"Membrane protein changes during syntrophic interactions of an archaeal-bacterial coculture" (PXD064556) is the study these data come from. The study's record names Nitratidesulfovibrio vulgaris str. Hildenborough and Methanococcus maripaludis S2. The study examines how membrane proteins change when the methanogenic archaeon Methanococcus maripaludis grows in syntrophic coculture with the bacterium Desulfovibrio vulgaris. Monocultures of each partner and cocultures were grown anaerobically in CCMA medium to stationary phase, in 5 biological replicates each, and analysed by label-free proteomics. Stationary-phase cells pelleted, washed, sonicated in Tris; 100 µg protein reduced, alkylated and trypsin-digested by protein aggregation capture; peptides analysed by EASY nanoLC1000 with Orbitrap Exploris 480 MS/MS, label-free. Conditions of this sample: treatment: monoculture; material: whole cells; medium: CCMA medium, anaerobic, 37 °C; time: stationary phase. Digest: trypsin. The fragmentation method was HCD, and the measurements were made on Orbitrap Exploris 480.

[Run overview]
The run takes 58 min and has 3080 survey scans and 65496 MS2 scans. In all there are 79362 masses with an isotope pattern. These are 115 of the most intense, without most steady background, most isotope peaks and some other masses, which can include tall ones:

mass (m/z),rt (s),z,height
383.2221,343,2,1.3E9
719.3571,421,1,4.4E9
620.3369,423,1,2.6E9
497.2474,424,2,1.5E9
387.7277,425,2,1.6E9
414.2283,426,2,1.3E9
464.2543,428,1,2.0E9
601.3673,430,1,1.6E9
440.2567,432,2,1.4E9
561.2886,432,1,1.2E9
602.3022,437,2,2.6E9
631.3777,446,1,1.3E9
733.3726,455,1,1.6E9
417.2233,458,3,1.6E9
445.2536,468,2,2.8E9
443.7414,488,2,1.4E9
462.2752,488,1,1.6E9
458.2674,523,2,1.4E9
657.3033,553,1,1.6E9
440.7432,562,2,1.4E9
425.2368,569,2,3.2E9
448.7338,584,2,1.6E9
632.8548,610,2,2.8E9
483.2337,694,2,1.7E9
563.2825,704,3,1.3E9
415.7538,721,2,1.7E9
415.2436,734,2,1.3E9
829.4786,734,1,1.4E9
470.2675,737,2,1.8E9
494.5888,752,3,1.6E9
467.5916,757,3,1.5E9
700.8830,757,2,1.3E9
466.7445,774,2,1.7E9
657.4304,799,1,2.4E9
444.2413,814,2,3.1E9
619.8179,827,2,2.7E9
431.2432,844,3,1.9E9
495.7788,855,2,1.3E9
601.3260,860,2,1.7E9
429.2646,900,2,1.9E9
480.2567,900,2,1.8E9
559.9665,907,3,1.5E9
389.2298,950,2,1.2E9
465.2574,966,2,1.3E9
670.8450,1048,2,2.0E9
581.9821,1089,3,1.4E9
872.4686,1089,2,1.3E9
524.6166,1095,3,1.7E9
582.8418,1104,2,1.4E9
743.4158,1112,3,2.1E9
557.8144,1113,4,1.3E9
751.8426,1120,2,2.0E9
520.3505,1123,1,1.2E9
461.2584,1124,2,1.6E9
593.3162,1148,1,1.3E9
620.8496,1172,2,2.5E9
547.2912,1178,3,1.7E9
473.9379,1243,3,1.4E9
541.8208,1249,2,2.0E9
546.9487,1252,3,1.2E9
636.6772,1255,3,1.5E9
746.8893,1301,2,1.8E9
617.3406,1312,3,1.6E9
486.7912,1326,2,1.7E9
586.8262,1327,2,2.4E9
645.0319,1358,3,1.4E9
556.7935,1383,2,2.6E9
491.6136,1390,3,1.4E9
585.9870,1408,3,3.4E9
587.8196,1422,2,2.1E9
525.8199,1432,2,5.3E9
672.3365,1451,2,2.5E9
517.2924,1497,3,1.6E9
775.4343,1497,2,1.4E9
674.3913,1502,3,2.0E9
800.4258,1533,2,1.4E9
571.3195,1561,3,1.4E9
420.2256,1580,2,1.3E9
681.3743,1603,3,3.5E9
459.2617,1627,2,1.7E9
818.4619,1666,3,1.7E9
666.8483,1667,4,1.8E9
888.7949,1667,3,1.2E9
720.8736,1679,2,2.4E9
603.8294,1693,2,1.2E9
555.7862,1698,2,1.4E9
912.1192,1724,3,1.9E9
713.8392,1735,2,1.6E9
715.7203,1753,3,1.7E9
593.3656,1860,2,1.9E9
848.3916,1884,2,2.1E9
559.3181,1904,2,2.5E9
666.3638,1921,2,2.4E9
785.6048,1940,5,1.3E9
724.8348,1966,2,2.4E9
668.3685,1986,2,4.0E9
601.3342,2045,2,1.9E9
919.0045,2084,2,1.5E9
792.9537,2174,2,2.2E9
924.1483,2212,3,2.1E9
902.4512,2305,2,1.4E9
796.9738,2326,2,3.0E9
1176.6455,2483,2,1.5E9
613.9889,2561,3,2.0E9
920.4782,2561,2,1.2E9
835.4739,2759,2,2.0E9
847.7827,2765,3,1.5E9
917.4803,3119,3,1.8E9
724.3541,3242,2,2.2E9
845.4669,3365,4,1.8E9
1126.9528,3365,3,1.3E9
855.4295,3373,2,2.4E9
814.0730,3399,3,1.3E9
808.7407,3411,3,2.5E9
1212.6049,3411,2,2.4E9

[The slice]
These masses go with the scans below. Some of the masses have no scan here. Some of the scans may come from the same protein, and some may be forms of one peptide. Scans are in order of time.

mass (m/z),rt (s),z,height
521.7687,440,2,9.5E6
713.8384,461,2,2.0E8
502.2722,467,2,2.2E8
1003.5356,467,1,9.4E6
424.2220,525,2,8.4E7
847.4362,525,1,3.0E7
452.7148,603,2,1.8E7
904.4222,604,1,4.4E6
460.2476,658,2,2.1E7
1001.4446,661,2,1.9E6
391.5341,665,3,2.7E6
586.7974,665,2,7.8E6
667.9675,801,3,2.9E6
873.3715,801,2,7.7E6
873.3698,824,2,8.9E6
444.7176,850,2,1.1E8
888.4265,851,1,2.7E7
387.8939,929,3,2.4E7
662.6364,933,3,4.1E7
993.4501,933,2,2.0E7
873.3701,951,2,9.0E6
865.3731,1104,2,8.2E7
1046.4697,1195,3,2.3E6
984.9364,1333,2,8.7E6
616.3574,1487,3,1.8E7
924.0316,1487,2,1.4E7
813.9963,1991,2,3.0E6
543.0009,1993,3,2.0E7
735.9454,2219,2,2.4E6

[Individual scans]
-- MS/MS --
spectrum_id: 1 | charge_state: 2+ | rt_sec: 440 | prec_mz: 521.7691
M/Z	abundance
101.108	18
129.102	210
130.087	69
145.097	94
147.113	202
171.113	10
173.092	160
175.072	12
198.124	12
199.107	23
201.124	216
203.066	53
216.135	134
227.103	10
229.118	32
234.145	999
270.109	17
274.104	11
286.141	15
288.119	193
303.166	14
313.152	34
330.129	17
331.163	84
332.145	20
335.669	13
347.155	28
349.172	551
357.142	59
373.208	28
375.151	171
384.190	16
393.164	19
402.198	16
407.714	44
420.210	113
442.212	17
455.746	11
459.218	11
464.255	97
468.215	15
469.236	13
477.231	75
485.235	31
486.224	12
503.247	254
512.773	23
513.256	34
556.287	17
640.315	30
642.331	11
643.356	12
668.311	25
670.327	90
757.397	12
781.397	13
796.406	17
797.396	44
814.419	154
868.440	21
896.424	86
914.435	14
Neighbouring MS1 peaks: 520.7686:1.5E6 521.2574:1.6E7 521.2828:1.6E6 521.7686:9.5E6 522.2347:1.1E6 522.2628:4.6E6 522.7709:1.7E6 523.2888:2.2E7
Fragment assignments:
| m/z | ion |
|---|---|
| 101.108 | Imm-K |
| 129.102 | y1-H2O |
| 130.087 | y1-NH3 |
| 147.113 | y1 |
| 201.124 | a2 |
| 229.118 | b2 |
| 286.141 | b3 |
| 335.669 | b6^2 |
| 373.208 | y3 |
| 384.190 | b7^2 |
| 407.714 | y7^2 |
| 455.746 | y8-NH3^2 |
| 464.255 | y8^2 |
| 469.236 | y4-H2O |
| 513.256 | parent-NH3^2 |
| 556.287 | b5 |
| 642.331 | a6 |
| 643.356 | y5 |
| 670.327 | b6 |
| 757.397 | y6 |
| 796.406 | y7-H2O |
| 797.396 | y7-NH3 |
| 814.419 | y7 |
| 896.424 | b8 |
Suggested sequence: DIGNRNPEK
Conf.: very strong

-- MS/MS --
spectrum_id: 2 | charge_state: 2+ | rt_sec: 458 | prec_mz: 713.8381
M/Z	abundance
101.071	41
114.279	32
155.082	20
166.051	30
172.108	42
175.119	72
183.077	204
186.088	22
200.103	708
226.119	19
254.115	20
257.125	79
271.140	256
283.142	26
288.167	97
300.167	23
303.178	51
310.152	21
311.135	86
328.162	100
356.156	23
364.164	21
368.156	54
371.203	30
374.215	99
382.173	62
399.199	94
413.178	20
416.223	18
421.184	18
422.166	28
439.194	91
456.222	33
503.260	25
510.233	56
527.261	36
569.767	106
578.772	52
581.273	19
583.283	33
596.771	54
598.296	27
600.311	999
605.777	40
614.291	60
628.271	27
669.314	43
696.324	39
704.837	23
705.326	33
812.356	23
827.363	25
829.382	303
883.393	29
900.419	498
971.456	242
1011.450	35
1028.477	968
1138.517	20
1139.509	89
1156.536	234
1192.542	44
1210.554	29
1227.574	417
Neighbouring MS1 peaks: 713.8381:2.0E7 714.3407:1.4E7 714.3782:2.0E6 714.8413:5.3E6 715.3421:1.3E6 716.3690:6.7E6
Fragment assignments:
| m/z | ion |
|---|---|
| 101.071 | Imm-Q |
| 172.108 | a2 |
| 175.119 | y1 |
| 183.077 | b2-NH3 |
| 186.088 | internal-QG |
| 200.103 | b2 |
| 254.115 | b3-NH3 |
| 257.125 | internal-AQG |
| 271.140 | b3 |
| 303.178 | y2 |
| 328.162 | internal-QAQ |
| 371.203 | a4 |
| 374.215 | y3 |
| 382.173 | b4-NH3 |
| 399.199 | b4 |
| 439.194 | b5-NH3 |
| 456.222 | b5 |
| 503.260 | y4 |
| 510.233 | b6-NH3 |
| 527.261 | b6 |
| 569.767 | y11-H2O^2 |
| 578.772 | y11^2 |
| 581.273 | b7-NH3 |
| 583.283 | y5-NH3 |
| 598.296 | b7 |
| 600.311 | y5 |
| 605.777 | y12-NH3^2 |
| 614.291 | y12^2 |
| 669.314 | y13-H2O^2 |
| 704.837 | parent-H2O^2 |
| 705.326 | parent-NH3^2 |
| 812.356 | y7-NH3 |
| 827.363 | b9 |
| 829.382 | y7 |
| 883.393 | y8-NH3 |
| 900.419 | y8 |
| 971.456 | y9 |
| 1011.450 | y10-NH3 |
| 1028.477 | y10 |
| 1138.517 | y11-H2O |
| 1139.509 | y11-NH3 |
| 1156.536 | y11 |
| 1210.554 | y12-NH3 |
| 1227.574 | y12 |
Suggested sequence: AQAQGAANDPEAQR
Conf.: very strong

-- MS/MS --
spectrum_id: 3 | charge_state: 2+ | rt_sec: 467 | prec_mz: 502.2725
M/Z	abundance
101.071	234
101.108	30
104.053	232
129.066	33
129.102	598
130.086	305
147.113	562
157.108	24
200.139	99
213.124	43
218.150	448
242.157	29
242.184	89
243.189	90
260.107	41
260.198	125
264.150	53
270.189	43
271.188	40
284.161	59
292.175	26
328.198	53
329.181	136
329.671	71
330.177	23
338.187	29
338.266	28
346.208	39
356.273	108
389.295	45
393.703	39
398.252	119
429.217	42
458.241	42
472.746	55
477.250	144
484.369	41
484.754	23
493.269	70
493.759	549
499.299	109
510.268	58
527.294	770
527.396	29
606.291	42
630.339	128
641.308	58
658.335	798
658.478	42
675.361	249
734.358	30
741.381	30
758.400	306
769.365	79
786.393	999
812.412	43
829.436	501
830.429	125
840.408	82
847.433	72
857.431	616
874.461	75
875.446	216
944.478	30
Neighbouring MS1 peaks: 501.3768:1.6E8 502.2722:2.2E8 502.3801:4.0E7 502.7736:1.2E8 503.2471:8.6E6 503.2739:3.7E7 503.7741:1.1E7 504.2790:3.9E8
Fragment assignments:
| m/z | ion |
|---|---|
| 101.071 | Imm-Q |
| 101.108 | Imm-K |
| 104.053 | Imm-M |
| 129.102 | y1-H2O |
| 130.086 | y1-NH3 |
| 147.113 | y1 |
| 200.139 | y2-H2O |
| 218.150 | y2 |
| 260.107 | internal-MQ |
| 264.150 | b4^2 |
| 270.189 | b2 |
| 328.198 | y3-H2O |
| 329.181 | y3-NH3 |
| 329.671 | b5^2 |
| 346.208 | y3 |
| 393.703 | b6^2 |
| 398.252 | b3 |
| 429.217 | b7^2 |
| 477.250 | y4 |
| 493.269 | parent-H2O^2 |
| 493.759 | parent-NH3^2 |
| 499.299 | a4 |
| 510.268 | b4-NH3 |
| 527.294 | b4 |
| 606.291 | y5 |
| 630.339 | a5 |
| 641.308 | b5-NH3 |
| 658.335 | b5 |
| 734.358 | y6 |
| 758.400 | a6 |
| 769.365 | b6-NH3 |
| 786.393 | b6 |
| 829.436 | a7 |
| 840.408 | b7-NH3 |
| 847.433 | y7 |
| 857.431 | b7 |
Suggested sequence: RLQEMQAK
Conf.: very strong

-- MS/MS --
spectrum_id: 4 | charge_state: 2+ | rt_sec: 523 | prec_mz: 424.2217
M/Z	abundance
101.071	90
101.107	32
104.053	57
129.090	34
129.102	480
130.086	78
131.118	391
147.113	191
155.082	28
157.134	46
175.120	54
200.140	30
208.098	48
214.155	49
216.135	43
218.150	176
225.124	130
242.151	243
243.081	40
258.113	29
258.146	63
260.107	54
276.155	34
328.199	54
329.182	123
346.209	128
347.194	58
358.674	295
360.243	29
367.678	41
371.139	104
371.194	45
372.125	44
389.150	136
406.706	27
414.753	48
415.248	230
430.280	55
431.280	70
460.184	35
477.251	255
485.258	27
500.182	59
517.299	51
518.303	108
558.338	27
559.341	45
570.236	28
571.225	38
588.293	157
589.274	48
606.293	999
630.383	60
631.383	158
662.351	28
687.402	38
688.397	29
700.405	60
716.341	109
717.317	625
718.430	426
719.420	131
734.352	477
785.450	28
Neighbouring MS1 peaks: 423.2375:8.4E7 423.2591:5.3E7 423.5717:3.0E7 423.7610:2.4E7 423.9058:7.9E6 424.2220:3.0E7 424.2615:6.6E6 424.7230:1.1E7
Against scan 3, the neutral mass is about 156.10 Da lighter. Recurring here: scan 3's y1, y2, y3, y4, y5 and y6. Shifted by that mass: scan 3's b3 to 242.151 (b2 here), b4 to 371.194 (b3 here).
Fragment assignments:
| m/z | ion |
|---|---|
| 101.071 | Imm-Q |
| 101.107 | Imm-K |
| 104.053 | Imm-M |
| 129.102 | y1-H2O |
| 130.086 | y1-NH3 |
| 147.113 | y1 |
| 200.140 | y2-H2O |
| 214.155 | a2 |
| 218.150 | y2 |
| 225.124 | b2-NH3 |
| 242.151 | b2 |
| 260.107 | internal-MQ |
| 328.199 | y3-H2O |
| 329.182 | y3-NH3 |
| 346.209 | y3 |
| 358.674 | y6-H2O^2 |
| 367.678 | y6^2 |
| 371.139 | internal-QEM-H2O |
| 371.194 | b3 |
| 389.150 | internal-QEM |
| 460.184 | internal-EMQA |
| 477.251 | y4 |
| 606.293 | y5 |
| 716.341 | y6-H2O |
| 734.352 | y6 |
Suggested sequence: LQEMQAK
Conf.: very strong

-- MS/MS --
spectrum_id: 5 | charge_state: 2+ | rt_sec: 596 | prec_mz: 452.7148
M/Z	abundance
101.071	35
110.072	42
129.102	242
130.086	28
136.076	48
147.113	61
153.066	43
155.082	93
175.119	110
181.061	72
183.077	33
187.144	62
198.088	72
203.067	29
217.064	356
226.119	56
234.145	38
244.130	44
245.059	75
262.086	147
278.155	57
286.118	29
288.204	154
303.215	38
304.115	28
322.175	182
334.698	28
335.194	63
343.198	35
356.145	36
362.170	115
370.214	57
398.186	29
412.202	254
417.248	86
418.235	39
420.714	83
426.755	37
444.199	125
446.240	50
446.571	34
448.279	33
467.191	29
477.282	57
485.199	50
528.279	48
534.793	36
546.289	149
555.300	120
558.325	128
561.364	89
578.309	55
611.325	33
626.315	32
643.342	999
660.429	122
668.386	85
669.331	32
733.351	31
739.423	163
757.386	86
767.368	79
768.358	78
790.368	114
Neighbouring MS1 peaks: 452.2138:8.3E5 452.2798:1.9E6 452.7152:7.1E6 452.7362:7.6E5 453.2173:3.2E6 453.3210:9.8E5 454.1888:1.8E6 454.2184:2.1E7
Fragment assignments:
| m/z | ion |
|---|---|
| 175.119 | y1 |
| 198.088 | b2-CH4SO |
| 245.059 | b2-NH3 |
| 262.086 | b2 |
| 288.204 | y2 |
| 322.175 | y5^2 |
| 356.145 | internal-PEE |
| 417.248 | y3 |
| 420.714 | parent-CH4SO^2 |
| 444.199 | parent-NH3^2 |
| 528.279 | y4-H2O |
| 546.289 | y4 |
| 626.315 | y5-NH3 |
| 643.342 | y5 |
| 757.386 | y6 |
Suggested sequence: M[Oxidation]NPEEIR
Conf.: very strong

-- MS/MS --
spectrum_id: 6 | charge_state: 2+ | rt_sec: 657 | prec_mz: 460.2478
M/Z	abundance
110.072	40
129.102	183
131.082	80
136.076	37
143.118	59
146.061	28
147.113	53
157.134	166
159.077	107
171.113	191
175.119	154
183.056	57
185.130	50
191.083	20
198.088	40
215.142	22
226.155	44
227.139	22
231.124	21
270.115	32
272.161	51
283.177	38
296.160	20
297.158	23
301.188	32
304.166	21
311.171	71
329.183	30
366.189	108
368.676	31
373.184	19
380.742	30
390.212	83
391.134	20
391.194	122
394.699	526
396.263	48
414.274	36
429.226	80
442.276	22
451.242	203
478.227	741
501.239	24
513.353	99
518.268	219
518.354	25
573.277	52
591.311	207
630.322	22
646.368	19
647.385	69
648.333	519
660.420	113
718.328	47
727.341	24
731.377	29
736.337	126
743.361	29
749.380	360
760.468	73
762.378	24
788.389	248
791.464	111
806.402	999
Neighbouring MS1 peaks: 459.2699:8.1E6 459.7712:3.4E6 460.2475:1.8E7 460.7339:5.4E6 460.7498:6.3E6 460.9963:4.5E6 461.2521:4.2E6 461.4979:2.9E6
Fragment assignments:
| m/z | ion |
|---|---|
| 131.082 | internal-GT-CO |
| 143.118 | a2 |
| 159.077 | internal-GT |
| 171.113 | b2 |
| 175.119 | y1 |
| 272.161 | b3 |
| 296.160 | y5^2 |
| 301.188 | a4 |
| 304.166 | y2 |
| 311.171 | b4-H2O |
| 329.183 | b4 |
| 366.189 | y7-H2O^2 |
| 373.184 | y3-H2O |
| 391.194 | y3 |
| 394.699 | y8-H2O^2 |
| 451.242 | parent-H2O^2 |
| 478.227 | y4 |
| 591.311 | y5 |
| 630.322 | y6-H2O |
| 648.333 | y6 |
| 731.377 | y7-H2O |
| 749.380 | y7 |
| 788.389 | y8-H2O |
| 806.402 | y8 |
Suggested sequence: IGTGISSER
Conf.: very strong

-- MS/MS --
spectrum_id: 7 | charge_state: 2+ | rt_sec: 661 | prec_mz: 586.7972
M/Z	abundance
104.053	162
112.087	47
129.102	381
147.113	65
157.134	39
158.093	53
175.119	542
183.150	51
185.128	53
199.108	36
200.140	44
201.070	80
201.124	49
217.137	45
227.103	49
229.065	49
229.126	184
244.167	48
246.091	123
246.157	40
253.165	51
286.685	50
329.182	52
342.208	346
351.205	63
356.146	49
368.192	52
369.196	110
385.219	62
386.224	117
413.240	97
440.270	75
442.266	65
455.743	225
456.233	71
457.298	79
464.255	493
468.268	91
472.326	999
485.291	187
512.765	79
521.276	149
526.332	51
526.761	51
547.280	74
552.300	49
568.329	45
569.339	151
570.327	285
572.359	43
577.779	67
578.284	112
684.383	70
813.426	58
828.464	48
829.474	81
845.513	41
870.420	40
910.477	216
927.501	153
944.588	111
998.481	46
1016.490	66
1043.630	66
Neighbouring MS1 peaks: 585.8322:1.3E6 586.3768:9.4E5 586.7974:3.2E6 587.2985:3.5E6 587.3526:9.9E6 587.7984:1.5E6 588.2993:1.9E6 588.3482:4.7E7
Fragment assignments:
| m/z | ion |
|---|---|
| 104.053 | Imm-M |
| 112.087 | Imm-R-NH3 |
| 158.093 | y1-NH3 |
| 175.119 | y1 |
| 229.065 | b2-NH3 |
| 246.091 | b2 |
| 286.685 | y4^2 |
| 351.205 | y5^2 |
| 356.146 | internal-PEE |
| 455.743 | y7-NH3^2 |
| 464.255 | y7^2 |
| 512.765 | y8-NH3^2 |
| 521.276 | y8^2 |
| 572.359 | y4 |
| 578.284 | parent-NH3^2 |
| 684.383 | y5-NH3 |
| 813.426 | y6-NH3 |
| 870.420 | b7 |
| 910.477 | y7-NH3 |
| 927.501 | y7 |
| 998.481 | b8 |
Suggested sequence: MNPEEIRQR
Conf.: very strong

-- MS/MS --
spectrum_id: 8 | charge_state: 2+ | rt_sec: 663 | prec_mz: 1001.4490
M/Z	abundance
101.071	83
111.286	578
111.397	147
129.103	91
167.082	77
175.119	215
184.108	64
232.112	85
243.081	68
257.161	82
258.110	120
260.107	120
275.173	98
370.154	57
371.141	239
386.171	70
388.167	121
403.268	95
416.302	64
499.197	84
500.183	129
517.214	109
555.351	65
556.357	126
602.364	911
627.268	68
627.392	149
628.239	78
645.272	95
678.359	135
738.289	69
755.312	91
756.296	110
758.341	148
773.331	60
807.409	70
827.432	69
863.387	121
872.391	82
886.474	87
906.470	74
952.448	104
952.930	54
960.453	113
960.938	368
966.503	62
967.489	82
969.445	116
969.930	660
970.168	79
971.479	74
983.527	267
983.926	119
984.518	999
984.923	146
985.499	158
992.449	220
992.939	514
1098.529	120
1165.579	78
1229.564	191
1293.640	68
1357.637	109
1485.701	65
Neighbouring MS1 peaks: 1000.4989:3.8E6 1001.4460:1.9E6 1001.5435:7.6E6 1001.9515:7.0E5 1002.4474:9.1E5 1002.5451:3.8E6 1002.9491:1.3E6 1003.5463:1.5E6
Fragment assignments:
| m/z | ion |
|---|---|
| 101.071 | a1 |
| 129.103 | y1-H2O |
| 232.112 | a2 |
| 243.081 | b2-NH3 |
| 257.161 | y2-H2O |
| 260.107 | b2 |
| 275.173 | y2 |
| 370.154 | b3-H2O |
| 371.141 | b3-NH3 |
| 386.171 | internal-QEQ |
| 388.167 | b3 |
| 403.268 | y3 |
| 499.197 | b4-H2O |
| 500.183 | b4-NH3 |
| 517.214 | b4 |
| 627.268 | b5-H2O |
| 628.239 | b5-NH3 |
| 645.272 | b5 |
| 678.359 | y5 |
| 755.312 | b6-H2O |
| 756.296 | b6-NH3 |
| 773.331 | b6 |
| 807.409 | y6 |
| 863.387 | y13-NH3^2 |
| 906.470 | y7-CH4SO |
| 952.448 | y7-H2O |
| 969.445 | parent-CH4SO^2 |
| 992.449 | parent-H2O^2 |
| 992.939 | parent-NH3^2 |
| 1098.529 | y8 |
| 1165.579 | y9-CH4SO |
| 1229.564 | y9 |
| 1293.640 | y10-CH4SO |
| 1357.637 | y10 |
| 1485.701 | y11 |
Suggested sequence: QMQEQQMQYEM[Oxidation]QKQK
Conf.: very strong

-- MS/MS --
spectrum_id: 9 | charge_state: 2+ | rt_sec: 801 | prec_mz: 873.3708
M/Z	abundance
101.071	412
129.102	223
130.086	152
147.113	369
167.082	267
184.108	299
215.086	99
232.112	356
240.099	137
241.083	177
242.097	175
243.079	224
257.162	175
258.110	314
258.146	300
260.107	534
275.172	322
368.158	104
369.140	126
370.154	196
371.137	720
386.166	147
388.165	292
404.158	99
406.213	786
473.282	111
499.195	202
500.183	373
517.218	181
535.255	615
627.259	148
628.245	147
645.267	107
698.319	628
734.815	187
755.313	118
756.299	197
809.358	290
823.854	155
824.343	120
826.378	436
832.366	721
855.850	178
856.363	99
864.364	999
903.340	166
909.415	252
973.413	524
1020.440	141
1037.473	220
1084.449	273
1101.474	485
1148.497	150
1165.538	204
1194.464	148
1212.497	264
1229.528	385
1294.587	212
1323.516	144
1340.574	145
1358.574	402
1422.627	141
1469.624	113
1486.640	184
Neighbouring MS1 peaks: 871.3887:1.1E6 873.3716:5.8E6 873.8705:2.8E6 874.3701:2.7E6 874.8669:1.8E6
Compared with scan 8, this peptide measures about 256.16 Da lighter. Shared peaks include scan 8's b2, b3, b5 and y2. Moved by the same mass: that scan's y3 to 147.113 (y1 here), y9 to 973.413 (y7 here), y10 to 1101.474 (y8 here), y11 to 1229.528 (y9 here).
Fragment assignments:
| m/z | ion |
|---|---|
| 101.071 | a1 |
| 129.102 | y1-H2O |
| 130.086 | y1-NH3 |
| 147.113 | y1 |
| 232.112 | a2 |
| 240.099 | internal-QE-H2O |
| 242.097 | b2-H2O |
| 243.079 | b2-NH3 |
| 257.162 | y2-H2O |
| 258.110 | internal-QE |
| 258.146 | y2-NH3 |
| 260.107 | b2 |
| 275.172 | y2 |
| 368.158 | internal-QEQ-H2O |
| 370.154 | b3-H2O |
| 371.137 | b3-NH3 |
| 386.166 | internal-QEQ |
| 388.165 | b3 |
| 404.158 | internal-QQM[Oxidation] |
| 406.213 | y3 |
| 499.195 | b4-H2O |
| 500.183 | b4-NH3 |
| 535.255 | y4 |
| 627.259 | b5-H2O |
| 628.245 | b5-NH3 |
| 645.267 | b5 |
| 698.319 | y5 |
| 734.815 | y11-H2O^2 |
| 755.313 | b6-H2O |
| 756.299 | b6-NH3 |
| 809.358 | y6-NH3 |
| 826.378 | y6 |
| 856.363 | b7-CH4SO |
| 864.364 | parent-H2O^2 |
| 903.340 | b7-NH3 |
| 909.415 | y7-CH4SO |
| 973.413 | y7 |
| 1037.473 | y8-CH4SO |
| 1084.449 | y8-NH3 |
| 1101.474 | y8 |
| 1165.538 | y9-CH4SO |
| 1194.464 | b9-NH3 |
| 1212.497 | y9-NH3 |
| 1229.528 | y9 |
| 1340.574 | y10-H2O |
| 1358.574 | y10 |
| 1422.627 | y11-CH4SO |
| 1486.640 | y11 |
Suggested sequence: QMQEQQM[Oxidation]QYEMQK
Conf.: very strong

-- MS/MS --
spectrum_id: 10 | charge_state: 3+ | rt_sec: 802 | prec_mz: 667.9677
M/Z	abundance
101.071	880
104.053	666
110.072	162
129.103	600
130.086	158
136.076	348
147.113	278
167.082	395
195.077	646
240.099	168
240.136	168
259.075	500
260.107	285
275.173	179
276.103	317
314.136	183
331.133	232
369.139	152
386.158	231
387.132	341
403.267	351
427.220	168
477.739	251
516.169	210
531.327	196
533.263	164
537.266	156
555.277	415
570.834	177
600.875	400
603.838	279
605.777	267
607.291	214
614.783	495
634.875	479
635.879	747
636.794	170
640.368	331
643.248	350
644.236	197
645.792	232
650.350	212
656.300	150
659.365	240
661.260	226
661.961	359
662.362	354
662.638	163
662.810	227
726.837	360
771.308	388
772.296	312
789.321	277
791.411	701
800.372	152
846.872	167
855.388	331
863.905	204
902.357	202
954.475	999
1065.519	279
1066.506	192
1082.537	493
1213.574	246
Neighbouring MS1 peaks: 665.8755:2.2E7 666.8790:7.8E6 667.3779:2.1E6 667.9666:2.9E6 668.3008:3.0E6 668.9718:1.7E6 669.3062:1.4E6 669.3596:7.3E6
Against scan 9, the neutral mass is about 256.15 Da heavier. Shared peaks include scan 9's y1 and y2. Moved by the same mass: scan 9's y3 to 662.362 (y5 here), y4 to 791.411 (y6 here), y5 to 954.475 (y7 here), y6 to 1082.537 (y8 here).
Fragment assignments:
| m/z | ion |
|---|---|
| 101.071 | a1 |
| 104.053 | Imm-M |
| 129.103 | y1-H2O |
| 130.086 | y1-NH3 |
| 136.076 | Imm-Y |
| 147.113 | y1 |
| 259.075 | b2-NH3 |
| 260.107 | internal-QM |
| 275.173 | y2 |
| 276.103 | b2 |
| 387.132 | b3-NH3 |
| 403.267 | y3 |
| 477.739 | y7^2 |
| 531.327 | y4 |
| 533.263 | y8-NH3^2 |
| 607.291 | y9^2 |
| 643.248 | b5-H2O |
| 644.236 | b5-NH3 |
| 661.260 | b5 |
| 661.961 | parent-H2O^3 |
| 662.362 | y5 |
| 662.810 | y10-NH3^2 |
| 726.837 | y11-NH3^2 |
| 771.308 | b6-H2O |
| 772.296 | b6-NH3 |
| 789.321 | b6 |
| 791.411 | y6 |
| 855.388 | y13-NH3^2 |
| 863.905 | y13^2 |
| 902.357 | b7-H2O |
| 954.475 | y7 |
| 1065.519 | y8-NH3 |
| 1082.537 | y8 |
| 1213.574 | y9 |
Suggested sequence: QM[Oxidation]QEQQMQYEMQKQK
Conf.: very strong

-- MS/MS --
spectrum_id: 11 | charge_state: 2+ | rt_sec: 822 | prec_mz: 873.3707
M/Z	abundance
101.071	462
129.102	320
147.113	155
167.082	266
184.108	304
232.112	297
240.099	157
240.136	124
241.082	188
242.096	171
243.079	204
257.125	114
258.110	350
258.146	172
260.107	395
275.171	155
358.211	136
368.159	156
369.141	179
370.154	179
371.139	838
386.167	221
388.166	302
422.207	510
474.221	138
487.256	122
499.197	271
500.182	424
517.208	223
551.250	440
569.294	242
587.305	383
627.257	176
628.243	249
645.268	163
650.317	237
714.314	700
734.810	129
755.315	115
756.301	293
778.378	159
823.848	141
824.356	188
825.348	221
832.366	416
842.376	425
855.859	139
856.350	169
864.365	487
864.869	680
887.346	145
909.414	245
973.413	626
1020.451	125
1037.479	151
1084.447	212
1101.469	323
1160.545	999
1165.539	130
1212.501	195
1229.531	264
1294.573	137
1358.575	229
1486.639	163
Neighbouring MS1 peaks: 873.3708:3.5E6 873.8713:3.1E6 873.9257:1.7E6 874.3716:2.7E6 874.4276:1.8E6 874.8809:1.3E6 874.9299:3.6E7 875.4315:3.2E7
The same precursor as scan 9 and at about the same time. A modification may sit on another residue here, which would move the fragments between the two sites. Shared peaks include scan 9's b5, y1, y2, y7, y8, y9, y10 and y11.
Fragment assignments:
| m/z | ion |
|---|---|
| 101.071 | a1 |
| 129.102 | y1-H2O |
| 147.113 | y1 |
| 232.112 | a2 |
| 240.099 | internal-QE-H2O |
| 242.096 | b2-H2O |
| 243.079 | b2-NH3 |
| 257.125 | internal-QQ |
| 258.110 | internal-QE |
| 258.146 | y2-NH3 |
| 260.107 | b2 |
| 275.171 | y2 |
| 358.211 | y3-CH4SO |
| 368.159 | internal-QEQ-H2O |
| 370.154 | b3-H2O |
| 371.139 | b3-NH3 |
| 386.167 | internal-QEQ |
| 388.166 | b3 |
| 422.207 | y3 |
| 499.197 | b4-H2O |
| 500.182 | b4-NH3 |
| 517.208 | b4 |
| 551.250 | y4 |
| 627.257 | b5-H2O |
| 628.243 | b5-NH3 |
| 645.268 | b5 |
| 650.317 | y5-CH4SO |
| 714.314 | y5 |
| 734.810 | y11-H2O^2 |
| 755.315 | b6-H2O |
| 756.301 | b6-NH3 |
| 778.378 | y6-CH4SO |
| 824.356 | y6-H2O |
| 825.348 | y6-NH3 |
| 842.376 | y6 |
| 864.365 | parent-H2O^2 |
| 864.869 | parent-H2O^2+i |
| 887.346 | b7-NH3 |
| 909.414 | y7-CH4SO |
| 973.413 | y7 |
| 1037.479 | y8-CH4SO |
| 1084.447 | y8-NH3 |
| 1101.469 | y8 |
| 1165.539 | y9-CH4SO |
| 1212.501 | y9-NH3 |
| 1229.531 | y9 |
| 1294.573 | y10-CH4SO |
| 1358.575 | y10 |
| 1486.639 | y11 |
Suggested sequence: QMQEQQMQYEM[Oxidation]QK
Conf.: very strong

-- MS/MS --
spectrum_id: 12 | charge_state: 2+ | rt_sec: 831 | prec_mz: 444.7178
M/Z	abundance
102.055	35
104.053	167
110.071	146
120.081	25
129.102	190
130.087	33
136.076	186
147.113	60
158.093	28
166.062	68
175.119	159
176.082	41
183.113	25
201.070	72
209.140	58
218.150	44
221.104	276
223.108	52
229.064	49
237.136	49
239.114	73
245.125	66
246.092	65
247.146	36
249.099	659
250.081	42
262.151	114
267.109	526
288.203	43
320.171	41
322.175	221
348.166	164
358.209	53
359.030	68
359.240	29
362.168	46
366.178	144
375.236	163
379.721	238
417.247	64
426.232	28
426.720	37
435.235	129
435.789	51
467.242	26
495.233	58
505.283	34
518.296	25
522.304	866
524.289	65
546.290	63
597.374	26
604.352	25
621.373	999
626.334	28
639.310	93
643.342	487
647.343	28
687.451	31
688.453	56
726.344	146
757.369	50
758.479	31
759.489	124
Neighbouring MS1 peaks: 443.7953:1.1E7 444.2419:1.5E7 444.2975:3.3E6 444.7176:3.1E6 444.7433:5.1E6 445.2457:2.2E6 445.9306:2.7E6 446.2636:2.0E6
Relative to scan 5, this peptide measures about 15.99 Da lighter. Recurring here: that scan's y1, y2, y3, y4, y5 and y5^2. Moved by the same mass: that scan's b2 to 246.092.
Fragment assignments:
| m/z | ion |
|---|---|
| 102.055 | Imm-E |
| 104.053 | Imm-M |
| 158.093 | y1-NH3 |
| 175.119 | y1 |
| 229.064 | b2-NH3 |
| 246.092 | b2 |
| 288.203 | y2 |
| 322.175 | y5^2 |
| 417.247 | y3 |
| 546.290 | y4 |
| 643.342 | y5 |
Suggested sequence: MNPEEIR
Conf.: very strong
Looks chimeric with: EHVFLSR, charge 2, m/z 444.24; its peaks: y2 262.151, b2 267.109, b3 366.178, y3 375.236, y4 522.304, y5 621.373, b5 626.334

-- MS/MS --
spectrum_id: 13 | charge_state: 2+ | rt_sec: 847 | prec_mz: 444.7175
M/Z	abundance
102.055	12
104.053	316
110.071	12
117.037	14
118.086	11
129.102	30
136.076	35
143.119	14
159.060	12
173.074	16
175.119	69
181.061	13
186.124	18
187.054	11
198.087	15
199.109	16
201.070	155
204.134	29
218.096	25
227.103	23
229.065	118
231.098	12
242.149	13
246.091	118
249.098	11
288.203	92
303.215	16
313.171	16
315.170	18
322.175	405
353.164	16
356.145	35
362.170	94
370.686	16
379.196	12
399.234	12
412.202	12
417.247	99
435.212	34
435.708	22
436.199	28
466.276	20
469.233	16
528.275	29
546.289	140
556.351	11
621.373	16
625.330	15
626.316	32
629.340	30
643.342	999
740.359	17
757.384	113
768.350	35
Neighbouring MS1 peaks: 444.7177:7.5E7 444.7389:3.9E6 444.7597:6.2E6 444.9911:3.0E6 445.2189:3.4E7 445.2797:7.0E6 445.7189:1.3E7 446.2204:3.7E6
The same precursor as scan 12 and at about the same time. Shared peaks include scan 12's b2, y1, y2, y3, y4, y5 and y5^2.
Fragment assignments:
| m/z | ion |
|---|---|
| 102.055 | Imm-E |
| 104.053 | Imm-M |
| 175.119 | y1 |
| 199.109 | internal-PE-CO |
| 218.096 | a2 |
| 227.103 | internal-PE |
| 229.065 | b2-NH3 |
| 246.091 | b2 |
| 288.203 | y2 |
| 313.171 | y5-H2O^2 |
| 322.175 | y5^2 |
| 356.145 | internal-PEE |
| 370.686 | y6-NH3^2 |
| 379.196 | y6^2 |
| 399.234 | y3-H2O |
| 417.247 | y3 |
| 435.708 | parent-H2O^2 |
| 436.199 | parent-NH3^2 |
| 469.233 | internal-PEEI |
| 528.275 | y4-H2O |
| 546.289 | y4 |
| 625.330 | y5-H2O |
| 626.316 | y5-NH3 |
| 643.342 | y5 |
| 740.359 | y6-NH3 |
| 757.384 | y6 |
Suggested sequence: MNPEEIR
Conf.: very strong

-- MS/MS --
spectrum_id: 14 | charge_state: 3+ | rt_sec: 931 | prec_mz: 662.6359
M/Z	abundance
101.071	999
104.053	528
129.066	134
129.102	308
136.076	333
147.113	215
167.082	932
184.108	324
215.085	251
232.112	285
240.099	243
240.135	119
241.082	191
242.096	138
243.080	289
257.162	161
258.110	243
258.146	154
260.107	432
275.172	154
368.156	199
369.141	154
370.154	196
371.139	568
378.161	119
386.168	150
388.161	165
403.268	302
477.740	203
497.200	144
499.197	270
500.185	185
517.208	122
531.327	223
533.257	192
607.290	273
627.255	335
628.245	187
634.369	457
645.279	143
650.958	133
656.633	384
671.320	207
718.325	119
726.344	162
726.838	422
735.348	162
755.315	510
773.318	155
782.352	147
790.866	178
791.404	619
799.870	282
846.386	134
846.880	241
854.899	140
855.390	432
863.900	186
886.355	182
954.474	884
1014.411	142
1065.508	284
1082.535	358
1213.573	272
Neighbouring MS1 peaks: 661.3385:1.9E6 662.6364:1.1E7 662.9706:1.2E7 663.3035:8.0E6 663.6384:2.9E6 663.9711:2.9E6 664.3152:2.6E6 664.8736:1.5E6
Relative to scan 10, the neutral mass is about 16.00 Da lighter. Recurring here: that scan's y4, y6, y7, y7^2, y8, y9, y9^2 and y13^2. Moved by the same mass: scan 10's b2 to 260.107.
Fragment assignments:
| m/z | ion |
|---|---|
| 101.071 | a1 |
| 104.053 | Imm-M |
| 129.102 | y1-H2O |
| 136.076 | Imm-Y |
| 147.113 | y1 |
| 232.112 | a2 |
| 240.099 | internal-QE-H2O |
| 242.096 | b2-H2O |
| 243.080 | b2-NH3 |
| 257.162 | y2-H2O |
| 258.110 | internal-QE |
| 258.146 | y2-NH3 |
| 260.107 | b2 |
| 275.172 | y2 |
| 368.156 | internal-QEQ-H2O |
| 370.154 | b3-H2O |
| 371.139 | b3-NH3 |
| 386.168 | internal-QEQ |
| 403.268 | y3 |
| 477.740 | y7^2 |
| 499.197 | b4-H2O |
| 500.185 | b4-NH3 |
| 517.208 | b4 |
| 531.327 | y4 |
| 533.257 | y8-NH3^2 |
| 607.290 | y9^2 |
| 627.255 | b5-H2O |
| 628.245 | b5-NH3 |
| 656.633 | parent-H2O^3 |
| 671.320 | y10^2 |
| 726.344 | y11-H2O^2 |
| 726.838 | y11-NH3^2 |
| 735.348 | y11^2 |
| 755.315 | b6-H2O |
| 790.866 | y12-H2O^2 |
| 791.404 | y6 |
| 799.870 | y12^2 |
| 854.899 | y13-H2O^2 |
| 855.390 | y13-NH3^2 |
| 863.900 | y13^2 |
| 886.355 | b7-H2O |
| 954.474 | y7 |
| 1014.411 | b8-H2O |
| 1065.508 | y8-NH3 |
| 1082.535 | y8 |
| 1213.573 | y9 |
Suggested sequence: QMQEQQMQYEMQKQK
Conf.: very strong

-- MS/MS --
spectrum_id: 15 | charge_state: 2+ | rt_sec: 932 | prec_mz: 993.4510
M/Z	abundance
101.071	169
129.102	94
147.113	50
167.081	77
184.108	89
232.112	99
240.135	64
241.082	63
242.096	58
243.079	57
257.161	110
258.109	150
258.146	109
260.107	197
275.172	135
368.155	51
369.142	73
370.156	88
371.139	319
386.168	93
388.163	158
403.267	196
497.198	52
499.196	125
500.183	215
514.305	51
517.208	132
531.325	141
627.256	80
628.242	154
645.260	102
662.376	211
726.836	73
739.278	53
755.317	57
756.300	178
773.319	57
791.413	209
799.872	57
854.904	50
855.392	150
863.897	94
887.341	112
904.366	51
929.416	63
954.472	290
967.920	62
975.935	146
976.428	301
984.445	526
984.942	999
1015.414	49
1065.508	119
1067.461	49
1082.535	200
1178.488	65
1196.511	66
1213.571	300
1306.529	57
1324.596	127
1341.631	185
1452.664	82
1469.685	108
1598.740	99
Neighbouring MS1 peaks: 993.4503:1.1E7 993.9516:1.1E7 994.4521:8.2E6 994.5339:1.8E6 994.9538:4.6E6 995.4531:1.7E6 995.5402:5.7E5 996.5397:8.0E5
Same neutral mass as scan 14, at another charge and at about the same time. Shared peaks include that scan's y3, y4, y6, y7, y8, y9, y12^2 and y13^2.
Fragment assignments:
| m/z | ion |
|---|---|
| 101.071 | a1 |
| 129.102 | y1-H2O |
| 147.113 | y1 |
| 232.112 | a2 |
| 242.096 | b2-H2O |
| 243.079 | b2-NH3 |
| 257.161 | y2-H2O |
| 258.109 | internal-QE |
| 258.146 | y2-NH3 |
| 260.107 | b2 |
| 275.172 | y2 |
| 368.155 | internal-QEQ-H2O |
| 370.156 | b3-H2O |
| 371.139 | b3-NH3 |
| 386.168 | internal-QEQ |
| 388.163 | b3 |
| 403.267 | y3 |
| 499.196 | b4-H2O |
| 500.183 | b4-NH3 |
| 514.305 | y4-NH3 |
| 517.208 | b4 |
| 531.325 | y4 |
| 627.256 | b5-H2O |
| 628.242 | b5-NH3 |
| 645.260 | b5 |
| 726.836 | y11-NH3^2 |
| 755.317 | b6-H2O |
| 756.300 | b6-NH3 |
| 773.319 | b6 |
| 791.413 | y6 |
| 799.872 | y12^2 |
| 854.904 | y13-H2O^2 |
| 855.392 | y13-NH3^2 |
| 863.897 | y13^2 |
| 887.341 | b7-NH3 |
| 904.366 | b7 |
| 929.416 | y14^2 |
| 954.472 | y7 |
| 984.445 | parent-H2O^2 |
| 984.942 | parent-NH3^2 |
| 1065.508 | y8-NH3 |
| 1082.535 | y8 |
| 1213.571 | y9 |
| 1306.529 | b10-H2O |
| 1324.596 | y10-NH3 |
| 1341.631 | y10 |
| 1452.664 | y11-NH3 |
| 1469.685 | y11 |
| 1598.740 | y12 |
Suggested sequence: QMQEQQMQYEMQKQK
Conf.: very strong

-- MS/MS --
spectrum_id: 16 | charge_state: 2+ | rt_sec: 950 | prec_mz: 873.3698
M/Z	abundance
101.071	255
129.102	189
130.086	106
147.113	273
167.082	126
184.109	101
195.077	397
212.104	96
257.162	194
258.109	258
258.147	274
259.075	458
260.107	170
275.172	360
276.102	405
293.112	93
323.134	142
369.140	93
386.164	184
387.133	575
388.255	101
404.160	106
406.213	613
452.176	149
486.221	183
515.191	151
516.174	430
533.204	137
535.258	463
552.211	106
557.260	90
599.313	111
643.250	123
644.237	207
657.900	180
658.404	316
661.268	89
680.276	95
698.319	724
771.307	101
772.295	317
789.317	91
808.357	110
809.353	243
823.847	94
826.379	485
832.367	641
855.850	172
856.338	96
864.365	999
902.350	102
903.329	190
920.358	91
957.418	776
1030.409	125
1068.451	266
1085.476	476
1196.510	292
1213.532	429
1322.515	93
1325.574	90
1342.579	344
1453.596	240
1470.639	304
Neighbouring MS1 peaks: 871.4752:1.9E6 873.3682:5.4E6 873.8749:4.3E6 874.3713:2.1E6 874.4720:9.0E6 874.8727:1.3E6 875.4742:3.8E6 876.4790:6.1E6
The same precursor as scan 9, but 2 min later. A modification may sit on another residue here, which would move the fragments between the two sites. The peaks in common include scan 9's y1, y2, y3, y4, y5 and y6.
Fragment assignments:
| m/z | ion |
|---|---|
| 101.071 | a1 |
| 129.102 | y1-H2O |
| 130.086 | y1-NH3 |
| 147.113 | y1 |
| 212.104 | b2-CH4SO |
| 257.162 | y2-H2O |
| 258.109 | internal-QE |
| 258.147 | y2-NH3 |
| 259.075 | b2-NH3 |
| 260.107 | internal-QM |
| 275.172 | y2 |
| 276.102 | b2 |
| 293.112 | internal-YE |
| 387.133 | b3-NH3 |
| 404.160 | b3 |
| 406.213 | y3 |
| 515.191 | b4-H2O |
| 516.174 | b4-NH3 |
| 533.204 | b4 |
| 535.258 | y4 |
| 552.211 | internal-MQYE |
| 643.250 | b5-H2O |
| 644.237 | b5-NH3 |
| 661.268 | b5 |
| 698.319 | y5 |
| 771.307 | b6-H2O |
| 772.295 | b6-NH3 |
| 789.317 | b6 |
| 826.379 | y6 |
| 864.365 | parent-H2O^2 |
| 902.350 | b7-H2O |
| 903.329 | b7-NH3 |
| 920.358 | b7 |
| 957.418 | y7 |
| 1030.409 | b8-H2O |
| 1068.451 | y8-NH3 |
| 1085.476 | y8 |
| 1196.510 | y9-NH3 |
| 1213.532 | y9 |
| 1322.515 | b10-H2O |
| 1342.579 | y10 |
| 1470.639 | y11 |
Suggested sequence: QM[Oxidation]QEQQMQYEMQK
Conf.: very strong

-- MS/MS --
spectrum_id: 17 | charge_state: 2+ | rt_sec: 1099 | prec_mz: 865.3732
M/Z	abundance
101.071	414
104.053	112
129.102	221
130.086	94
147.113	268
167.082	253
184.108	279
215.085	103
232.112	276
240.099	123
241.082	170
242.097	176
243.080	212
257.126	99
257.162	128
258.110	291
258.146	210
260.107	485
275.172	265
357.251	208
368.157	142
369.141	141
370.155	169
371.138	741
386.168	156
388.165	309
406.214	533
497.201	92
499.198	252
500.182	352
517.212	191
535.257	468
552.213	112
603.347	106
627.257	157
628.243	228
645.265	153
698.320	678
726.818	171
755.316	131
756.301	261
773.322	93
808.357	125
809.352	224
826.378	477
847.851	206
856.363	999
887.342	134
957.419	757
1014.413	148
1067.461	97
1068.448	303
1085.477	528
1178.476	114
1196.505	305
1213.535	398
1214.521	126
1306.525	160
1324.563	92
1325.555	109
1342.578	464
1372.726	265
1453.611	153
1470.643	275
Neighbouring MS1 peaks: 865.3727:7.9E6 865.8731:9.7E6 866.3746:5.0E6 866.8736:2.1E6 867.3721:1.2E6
Relative to scan 16, this peptide measures about 15.99 Da lighter. Shared peaks include scan 16's y4, y5, y6, y7, y8, y9, y10 and y11. Moved by the same mass: that scan's b2 to 260.107, b3 to 388.165, b4 to 517.212, b5 to 645.265, b6 to 773.322.
Fragment assignments:
| m/z | ion |
|---|---|
| 101.071 | a1 |
| 104.053 | Imm-M |
| 129.102 | y1-H2O |
| 130.086 | y1-NH3 |
| 147.113 | y1 |
| 232.112 | a2 |
| 240.099 | internal-QE-H2O |
| 242.097 | b2-H2O |
| 243.080 | b2-NH3 |
| 257.126 | internal-QQ |
| 257.162 | y2-H2O |
| 258.110 | internal-QE |
| 258.146 | y2-NH3 |
| 260.107 | b2 |
| 275.172 | y2 |
| 368.157 | internal-QEQ-H2O |
| 370.155 | b3-H2O |
| 371.138 | b3-NH3 |
| 386.168 | internal-QEQ |
| 388.165 | b3 |
| 406.214 | y3 |
| 499.198 | b4-H2O |
| 500.182 | b4-NH3 |
| 517.212 | b4 |
| 535.257 | y4 |
| 552.213 | internal-MQYE |
| 627.257 | b5-H2O |
| 628.243 | b5-NH3 |
| 645.265 | b5 |
| 698.320 | y5 |
| 726.818 | y11-H2O^2 |
| 755.316 | b6-H2O |
| 756.301 | b6-NH3 |
| 773.322 | b6 |
| 809.352 | y6-NH3 |
| 826.378 | y6 |
| 856.363 | parent-H2O^2 |
| 887.342 | b7-NH3 |
| 957.419 | y7 |
| 1014.413 | b8-H2O |
| 1067.461 | y8-H2O |
| 1068.448 | y8-NH3 |
| 1085.477 | y8 |
| 1196.505 | y9-NH3 |
| 1213.535 | y9 |
| 1306.525 | b10-H2O |
| 1324.563 | y10-H2O |
| 1325.555 | y10-NH3 |
| 1342.578 | y10 |
| 1453.611 | y11-NH3 |
| 1470.643 | y11 |
Suggested sequence: QMQEQQMQYEMQK
Conf.: very strong

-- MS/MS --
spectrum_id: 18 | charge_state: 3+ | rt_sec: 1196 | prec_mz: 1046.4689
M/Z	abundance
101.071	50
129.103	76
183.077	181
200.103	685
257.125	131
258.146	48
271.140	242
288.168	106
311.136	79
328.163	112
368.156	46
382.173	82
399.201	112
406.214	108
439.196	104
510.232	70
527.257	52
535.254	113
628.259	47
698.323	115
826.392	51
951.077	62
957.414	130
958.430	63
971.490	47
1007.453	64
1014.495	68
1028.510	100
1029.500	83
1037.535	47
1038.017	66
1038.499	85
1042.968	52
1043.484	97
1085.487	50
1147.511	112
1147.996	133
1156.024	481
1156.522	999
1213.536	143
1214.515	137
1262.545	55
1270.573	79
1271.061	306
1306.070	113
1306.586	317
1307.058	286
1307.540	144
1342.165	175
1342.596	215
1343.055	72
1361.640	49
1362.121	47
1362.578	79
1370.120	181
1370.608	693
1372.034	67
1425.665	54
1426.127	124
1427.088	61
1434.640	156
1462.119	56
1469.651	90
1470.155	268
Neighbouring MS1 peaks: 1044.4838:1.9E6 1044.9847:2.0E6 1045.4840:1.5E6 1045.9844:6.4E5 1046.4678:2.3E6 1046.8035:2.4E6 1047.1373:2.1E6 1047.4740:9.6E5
Relative to scan 17, this peptide measures about 1407.65 Da heavier. The peaks in common include that scan's y3, y4, y5, y6, y7, y8, y9 and y10.
Fragment assignments:
| m/z | ion |
|---|---|
| 101.071 | Imm-Q |
| 129.103 | y1-H2O |
| 183.077 | b2-NH3 |
| 200.103 | b2 |
| 257.125 | internal-QQ |
| 258.146 | y2-NH3 |
| 271.140 | b3 |
| 328.163 | internal-QAQ |
| 382.173 | b4-NH3 |
| 399.201 | b4 |
| 406.214 | y3 |
| 439.196 | b5-NH3 |
| 510.232 | b6-NH3 |
| 527.257 | b6 |
| 535.254 | y4 |
| 698.323 | y5 |
| 826.392 | y6 |
| 957.414 | y7 |
| 1007.453 | y15^2 |
| 1042.968 | y16^2 |
| 1085.487 | y8 |
| 1147.511 | b21-H2O^2 |
| 1147.996 | b21-NH3^2 |
| 1156.024 | y18^2 |
| 1156.522 | b21^2 |
| 1213.536 | y9 |
| 1270.573 | y20^2 |
| 1306.070 | y21^2 |
| 1342.596 | y10 |
| 1370.120 | y23^2 |
| 1469.651 | y25^2 |
| 1470.155 | y25^2+i |
Suggested sequence: AQAQGAANDPEAQRQMQEQQMQYEMQK
Conf.: very strong

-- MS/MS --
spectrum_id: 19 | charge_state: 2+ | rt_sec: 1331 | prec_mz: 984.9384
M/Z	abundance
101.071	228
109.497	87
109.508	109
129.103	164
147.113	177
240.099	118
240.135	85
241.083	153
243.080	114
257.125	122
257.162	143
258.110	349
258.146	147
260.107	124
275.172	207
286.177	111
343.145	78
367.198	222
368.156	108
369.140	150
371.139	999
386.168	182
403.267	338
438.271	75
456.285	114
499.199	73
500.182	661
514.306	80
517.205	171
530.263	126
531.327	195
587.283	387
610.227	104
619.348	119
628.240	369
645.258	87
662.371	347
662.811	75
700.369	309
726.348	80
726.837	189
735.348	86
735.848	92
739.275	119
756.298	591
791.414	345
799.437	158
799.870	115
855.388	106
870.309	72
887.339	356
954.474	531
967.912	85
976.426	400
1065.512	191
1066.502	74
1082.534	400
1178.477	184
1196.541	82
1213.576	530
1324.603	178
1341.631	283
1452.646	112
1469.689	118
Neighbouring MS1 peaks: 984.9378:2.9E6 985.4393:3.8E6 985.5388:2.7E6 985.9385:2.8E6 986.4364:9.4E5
Compared with scan 14, the neutral mass is about 17.02 Da lighter. The peaks in common include scan 14's y3, y4, y6, y7, y8, y9, y11^2 and y12^2. Moved by the same mass: that scan's b2 to 243.080, b4 to 500.182.
Fragment assignments:
| m/z | ion |
|---|---|
| 101.071 | Imm-Q |
| 129.103 | y1-H2O |
| 147.113 | y1 |
| 240.099 | internal-QE-H2O |
| 243.080 | b2 |
| 257.125 | internal-QQ |
| 257.162 | y2-H2O |
| 258.110 | internal-QE |
| 258.146 | y2-NH3 |
| 260.107 | internal-MQ |
| 275.172 | y2 |
| 343.145 | a3 |
| 368.156 | internal-QEQ-H2O |
| 371.139 | b3 |
| 386.168 | internal-QEQ |
| 403.267 | y3 |
| 500.182 | b4 |
| 517.205 | internal-MQEQ |
| 531.327 | y4 |
| 610.227 | b5-H2O |
| 628.240 | b5 |
| 662.371 | y5 |
| 662.811 | y10-NH3^2 |
| 726.348 | y11-H2O^2 |
| 726.837 | y11-NH3^2 |
| 735.348 | y11^2 |
| 735.848 | y11^2+i |
| 739.275 | b6-NH3 |
| 756.298 | b6 |
| 791.414 | y6 |
| 799.870 | y12^2 |
| 855.388 | y13-NH3^2 |
| 870.309 | b7-NH3 |
| 887.339 | b7 |
| 954.474 | y7 |
| 976.426 | parent-NH3^2 |
| 1065.512 | y8-NH3 |
| 1082.534 | y8 |
| 1196.541 | y9-NH3 |
| 1213.576 | y9 |
| 1324.603 | y10-NH3 |
| 1341.631 | y10 |
| 1469.689 | y11 |
Suggested sequence: [Gln->pyro-Glu]-QMQEQQMQYEMQKQK
Conf.: very strong

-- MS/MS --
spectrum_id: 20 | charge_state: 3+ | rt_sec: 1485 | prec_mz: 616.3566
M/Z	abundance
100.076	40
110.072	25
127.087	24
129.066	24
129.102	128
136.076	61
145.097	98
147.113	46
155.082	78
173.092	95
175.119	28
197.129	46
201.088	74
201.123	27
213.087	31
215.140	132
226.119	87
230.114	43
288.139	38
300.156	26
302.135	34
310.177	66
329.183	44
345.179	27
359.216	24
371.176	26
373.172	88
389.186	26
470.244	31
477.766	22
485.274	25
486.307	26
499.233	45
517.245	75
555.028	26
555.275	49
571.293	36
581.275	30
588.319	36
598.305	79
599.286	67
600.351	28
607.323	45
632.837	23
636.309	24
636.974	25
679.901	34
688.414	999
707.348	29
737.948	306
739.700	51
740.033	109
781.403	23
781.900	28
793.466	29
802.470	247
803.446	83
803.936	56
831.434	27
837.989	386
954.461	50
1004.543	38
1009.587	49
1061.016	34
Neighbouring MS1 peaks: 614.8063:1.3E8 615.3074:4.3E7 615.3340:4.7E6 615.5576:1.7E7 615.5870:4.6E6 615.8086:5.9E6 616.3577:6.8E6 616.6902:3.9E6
Fragment assignments:
| m/z | ion |
|---|---|
| 145.097 | a2 |
| 155.082 | b2-H2O |
| 173.092 | b2 |
| 175.119 | y1 |
| 197.129 | internal-VP |
| 201.088 | internal-AE |
| 215.140 | internal-IT |
| 226.119 | b3-H2O |
| 300.156 | internal-AEV |
| 302.135 | internal-TAE |
| 345.179 | a4 |
| 373.172 | b4 |
| 486.307 | y4 |
| 600.351 | y5 |
| 679.901 | y12-NH3^2 |
| 688.414 | y12^2 |
| 737.948 | y13^2 |
| 793.466 | y14-H2O^2 |
| 802.470 | y14^2 |
| 837.989 | y15^2 |
| 1009.587 | y9 |
Suggested sequence: ATAEVPLRPNVVNPITR
Conf.: very strong

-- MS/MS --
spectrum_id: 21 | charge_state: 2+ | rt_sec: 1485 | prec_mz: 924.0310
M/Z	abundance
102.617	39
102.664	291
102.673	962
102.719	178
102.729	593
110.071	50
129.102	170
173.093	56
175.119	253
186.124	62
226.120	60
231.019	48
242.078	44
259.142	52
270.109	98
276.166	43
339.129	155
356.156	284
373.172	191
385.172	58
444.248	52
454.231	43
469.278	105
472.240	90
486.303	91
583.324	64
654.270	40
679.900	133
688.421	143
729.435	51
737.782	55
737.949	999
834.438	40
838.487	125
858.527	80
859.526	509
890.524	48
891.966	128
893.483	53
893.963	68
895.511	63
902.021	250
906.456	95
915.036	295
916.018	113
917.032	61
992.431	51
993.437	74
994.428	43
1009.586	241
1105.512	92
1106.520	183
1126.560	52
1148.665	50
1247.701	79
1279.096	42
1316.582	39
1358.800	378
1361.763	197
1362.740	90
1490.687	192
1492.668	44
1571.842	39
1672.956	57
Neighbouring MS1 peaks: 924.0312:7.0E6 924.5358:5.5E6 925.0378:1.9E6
The same neutral mass as scan 20, at another charge and at about the same time. Shared peaks include that scan's b2, b4, y1, y4, y9, y12^2 and y13^2.
Fragment assignments:
| m/z | ion |
|---|---|
| 173.093 | b2 |
| 175.119 | y1 |
| 226.120 | b3-H2O |
| 259.142 | y2-NH3 |
| 276.166 | y2 |
| 373.172 | b4 |
| 444.248 | a5 |
| 454.231 | b5-H2O |
| 469.278 | y4-NH3 |
| 472.240 | b5 |
| 486.303 | y4 |
| 583.324 | y5-NH3 |
| 679.900 | y12-NH3^2 |
| 688.421 | y12^2 |
| 729.435 | y13-NH3^2 |
| 737.949 | y13^2 |
| 838.487 | b8 |
| 895.511 | y8-NH3 |
| 915.036 | parent-H2O^2 |
| 1009.586 | y9 |
| 1148.665 | y10-NH3 |
| 1247.701 | b12 |
| 1358.800 | y12-NH3 |
| 1361.763 | b13 |
| 1672.956 | b16 |
Suggested sequence: ATAEVPLRPNVVNPITR
Conf.: very strong

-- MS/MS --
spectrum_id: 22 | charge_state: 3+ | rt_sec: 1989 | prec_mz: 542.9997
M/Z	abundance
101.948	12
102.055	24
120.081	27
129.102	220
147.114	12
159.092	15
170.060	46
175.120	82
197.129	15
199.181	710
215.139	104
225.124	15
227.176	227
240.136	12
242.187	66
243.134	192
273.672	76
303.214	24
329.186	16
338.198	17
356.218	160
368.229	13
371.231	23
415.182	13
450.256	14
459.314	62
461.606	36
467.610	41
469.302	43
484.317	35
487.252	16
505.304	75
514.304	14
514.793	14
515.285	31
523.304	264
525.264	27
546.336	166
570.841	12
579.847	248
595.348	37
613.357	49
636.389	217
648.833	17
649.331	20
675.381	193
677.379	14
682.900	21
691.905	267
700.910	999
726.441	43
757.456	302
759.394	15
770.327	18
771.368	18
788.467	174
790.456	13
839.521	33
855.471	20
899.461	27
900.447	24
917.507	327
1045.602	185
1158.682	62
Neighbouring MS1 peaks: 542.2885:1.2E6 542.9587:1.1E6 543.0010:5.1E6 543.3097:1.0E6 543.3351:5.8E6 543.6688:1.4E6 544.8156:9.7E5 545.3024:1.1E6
Fragment assignments:
| m/z | ion |
|---|---|
| 102.055 | Imm-E |
| 175.120 | y1 |
| 199.181 | a2 |
| 215.139 | internal-IE-CO |
| 225.124 | internal-IE-H2O |
| 227.176 | b2 |
| 242.187 | internal-IK |
| 243.134 | internal-IE |
| 273.672 | y5^2 |
| 303.214 | y2 |
| 329.186 | y6-H2O^2 |
| 356.218 | b3 |
| 371.231 | internal-IKE |
| 450.256 | y8-H2O^2 |
| 467.610 | y12^3 |
| 469.302 | b4 |
| 484.317 | internal-EIIK |
| 505.304 | y13^3 |
| 514.304 | y9-H2O^2 |
| 514.793 | y9-NH3^2 |
| 523.304 | y9^2 |
| 546.336 | y5 |
| 570.841 | y10-H2O^2 |
| 579.847 | y10^2 |
| 613.357 | b11^2 |
| 636.389 | y11^2 |
| 675.381 | y6 |
| 691.905 | y12-H2O^2 |
| 700.910 | y12^2 |
| 757.456 | y13^2 |
| 788.467 | y7 |
| 839.521 | b7 |
| 917.507 | y8 |
| 1045.602 | y9 |
| 1158.682 | y10 |
Suggested sequence: IIEIIKEIESGVKR
Conf.: very strong

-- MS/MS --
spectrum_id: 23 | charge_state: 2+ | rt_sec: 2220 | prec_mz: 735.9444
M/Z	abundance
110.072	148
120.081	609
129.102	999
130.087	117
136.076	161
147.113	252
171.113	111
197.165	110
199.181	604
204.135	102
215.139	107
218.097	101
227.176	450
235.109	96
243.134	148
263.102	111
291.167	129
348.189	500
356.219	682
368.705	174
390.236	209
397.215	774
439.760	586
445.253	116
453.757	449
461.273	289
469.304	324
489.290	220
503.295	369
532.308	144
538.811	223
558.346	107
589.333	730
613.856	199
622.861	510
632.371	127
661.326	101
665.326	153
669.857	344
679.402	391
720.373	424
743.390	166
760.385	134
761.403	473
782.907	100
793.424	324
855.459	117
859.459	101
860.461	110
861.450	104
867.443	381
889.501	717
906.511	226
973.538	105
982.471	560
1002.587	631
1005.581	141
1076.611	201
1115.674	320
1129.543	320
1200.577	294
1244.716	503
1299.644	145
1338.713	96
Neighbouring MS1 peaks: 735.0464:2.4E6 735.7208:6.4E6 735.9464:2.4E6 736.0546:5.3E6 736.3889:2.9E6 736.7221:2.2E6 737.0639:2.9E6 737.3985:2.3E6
Compared with scan 22, this peptide measures about 156.10 Da lighter. Recurring here: scan 22's b2, b3 and b4. Moved by the same mass, divided by the ion's charge: scan 22's y2 to 147.113 (y1 here), y5 to 390.236 (y4 here), y8 to 761.403 (y7 here), y9 to 889.501 (y8 here), y9^2 to 445.253 (y8^2 here).
Fragment assignments:
| m/z | ion |
|---|---|
| 129.102 | y1-H2O |
| 130.087 | y1-NH3 |
| 147.113 | y1 |
| 199.181 | a2 |
| 227.176 | b2 |
| 356.219 | b3 |
| 390.236 | y4 |
| 445.253 | y8^2 |
| 469.304 | b4 |
| 613.856 | y11-H2O^2 |
| 622.861 | y11^2 |
| 679.402 | y12^2 |
| 743.390 | y7-H2O |
| 761.403 | y7 |
| 889.501 | y8 |
| 1002.587 | y9 |
| 1115.674 | y10 |
| 1244.716 | y11 |
Suggested sequence: IIEIIKEIESGVK
Conf.: very strong
Looks chimeric with: KILEDHGIVAFDFMGAIGSGK, charge 3, m/z 735.72; its peaks: y2 204.135, y3 291.167, y4 348.189, y5 461.273, y6 532.308, y7 589.333, y8 720.373, b7 793.424, y9 867.443, b8 906.511, y10 982.471, b9 1005.581, b10 1076.611, y11 1129.543, y12 1200.577, y13 1299.644, b12 1338.713

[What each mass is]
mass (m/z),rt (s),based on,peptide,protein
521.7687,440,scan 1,DIGNRNPEK,fumA
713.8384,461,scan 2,AQAQGAANDPEAQR,MMP0157
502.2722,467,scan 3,RLQEMQAK,MMP0157 (or a close relative)
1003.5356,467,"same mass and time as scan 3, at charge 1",RLQEMQAK,MMP0157 (or a close relative)
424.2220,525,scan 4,LQEMQAK,MMP0157 (or a close relative)
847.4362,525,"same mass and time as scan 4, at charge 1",LQEMQAK,MMP0157 (or a close relative)
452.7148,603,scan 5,M[Oxidation]NPEEIR,MMP0157 (or a close relative)
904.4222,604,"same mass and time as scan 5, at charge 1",M[Oxidation]NPEEIR,MMP0157 (or a close relative)
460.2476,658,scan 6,IGTGISSER,fumA
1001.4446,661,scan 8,QMQEQQMQYEM[Oxidation]QKQK,MMP0157
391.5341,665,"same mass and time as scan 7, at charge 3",MNPEEIRQR,MMP0157 (or a close relative)
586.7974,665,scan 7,MNPEEIRQR,MMP0157 (or a close relative)
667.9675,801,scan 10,QM[Oxidation]QEQQMQYEMQKQK,MMP0157
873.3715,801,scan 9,QMQEQQM[Oxidation]QYEMQK,MMP0157
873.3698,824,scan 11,QMQEQQMQYEM[Oxidation]QK,MMP0157
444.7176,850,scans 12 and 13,MNPEEIR,MMP0157 (or a close relative)
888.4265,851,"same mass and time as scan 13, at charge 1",MNPEEIR,MMP0157 (or a close relative)
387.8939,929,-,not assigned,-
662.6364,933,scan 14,QMQEQQMQYEMQKQK,MMP0157
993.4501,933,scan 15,QMQEQQMQYEMQKQK,MMP0157
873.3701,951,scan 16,QM[Oxidation]QEQQMQYEMQK,MMP0157
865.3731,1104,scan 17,QMQEQQMQYEMQK,MMP0157
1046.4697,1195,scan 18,AQAQGAANDPEAQRQMQEQQMQYEMQK,MMP0157
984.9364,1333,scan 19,[Gln->pyro-Glu]-QMQEQQMQYEMQKQK,MMP0157
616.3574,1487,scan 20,ATAEVPLRPNVVNPITR,fumA
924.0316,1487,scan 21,ATAEVPLRPNVVNPITR,fumA
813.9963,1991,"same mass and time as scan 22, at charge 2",IIEIIKEIESGVKR,fumA
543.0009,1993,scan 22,IIEIIKEIESGVKR,fumA
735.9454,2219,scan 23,IIEIIKEIESGVK,fumA

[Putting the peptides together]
- Scans 1, 6, 20, 21, 22 and 23: 5 peptides of Fumarate hydratase (fumA, Q6M0Y8). These scans cover residues 72-111 and 209-217 of its 281 residues.
- Scans 2, 3, 4, 5, 7, 8, 9, 10, 11, 12, 13, 14, 15, 16, 17, 18 and 19: 8 peptides of DNA-binding protein MMP0157 (MMP0157, Q6M0W1). These scans cover residues 1-46 of its 119 residues. 4 of the peptides could also come from a close relative.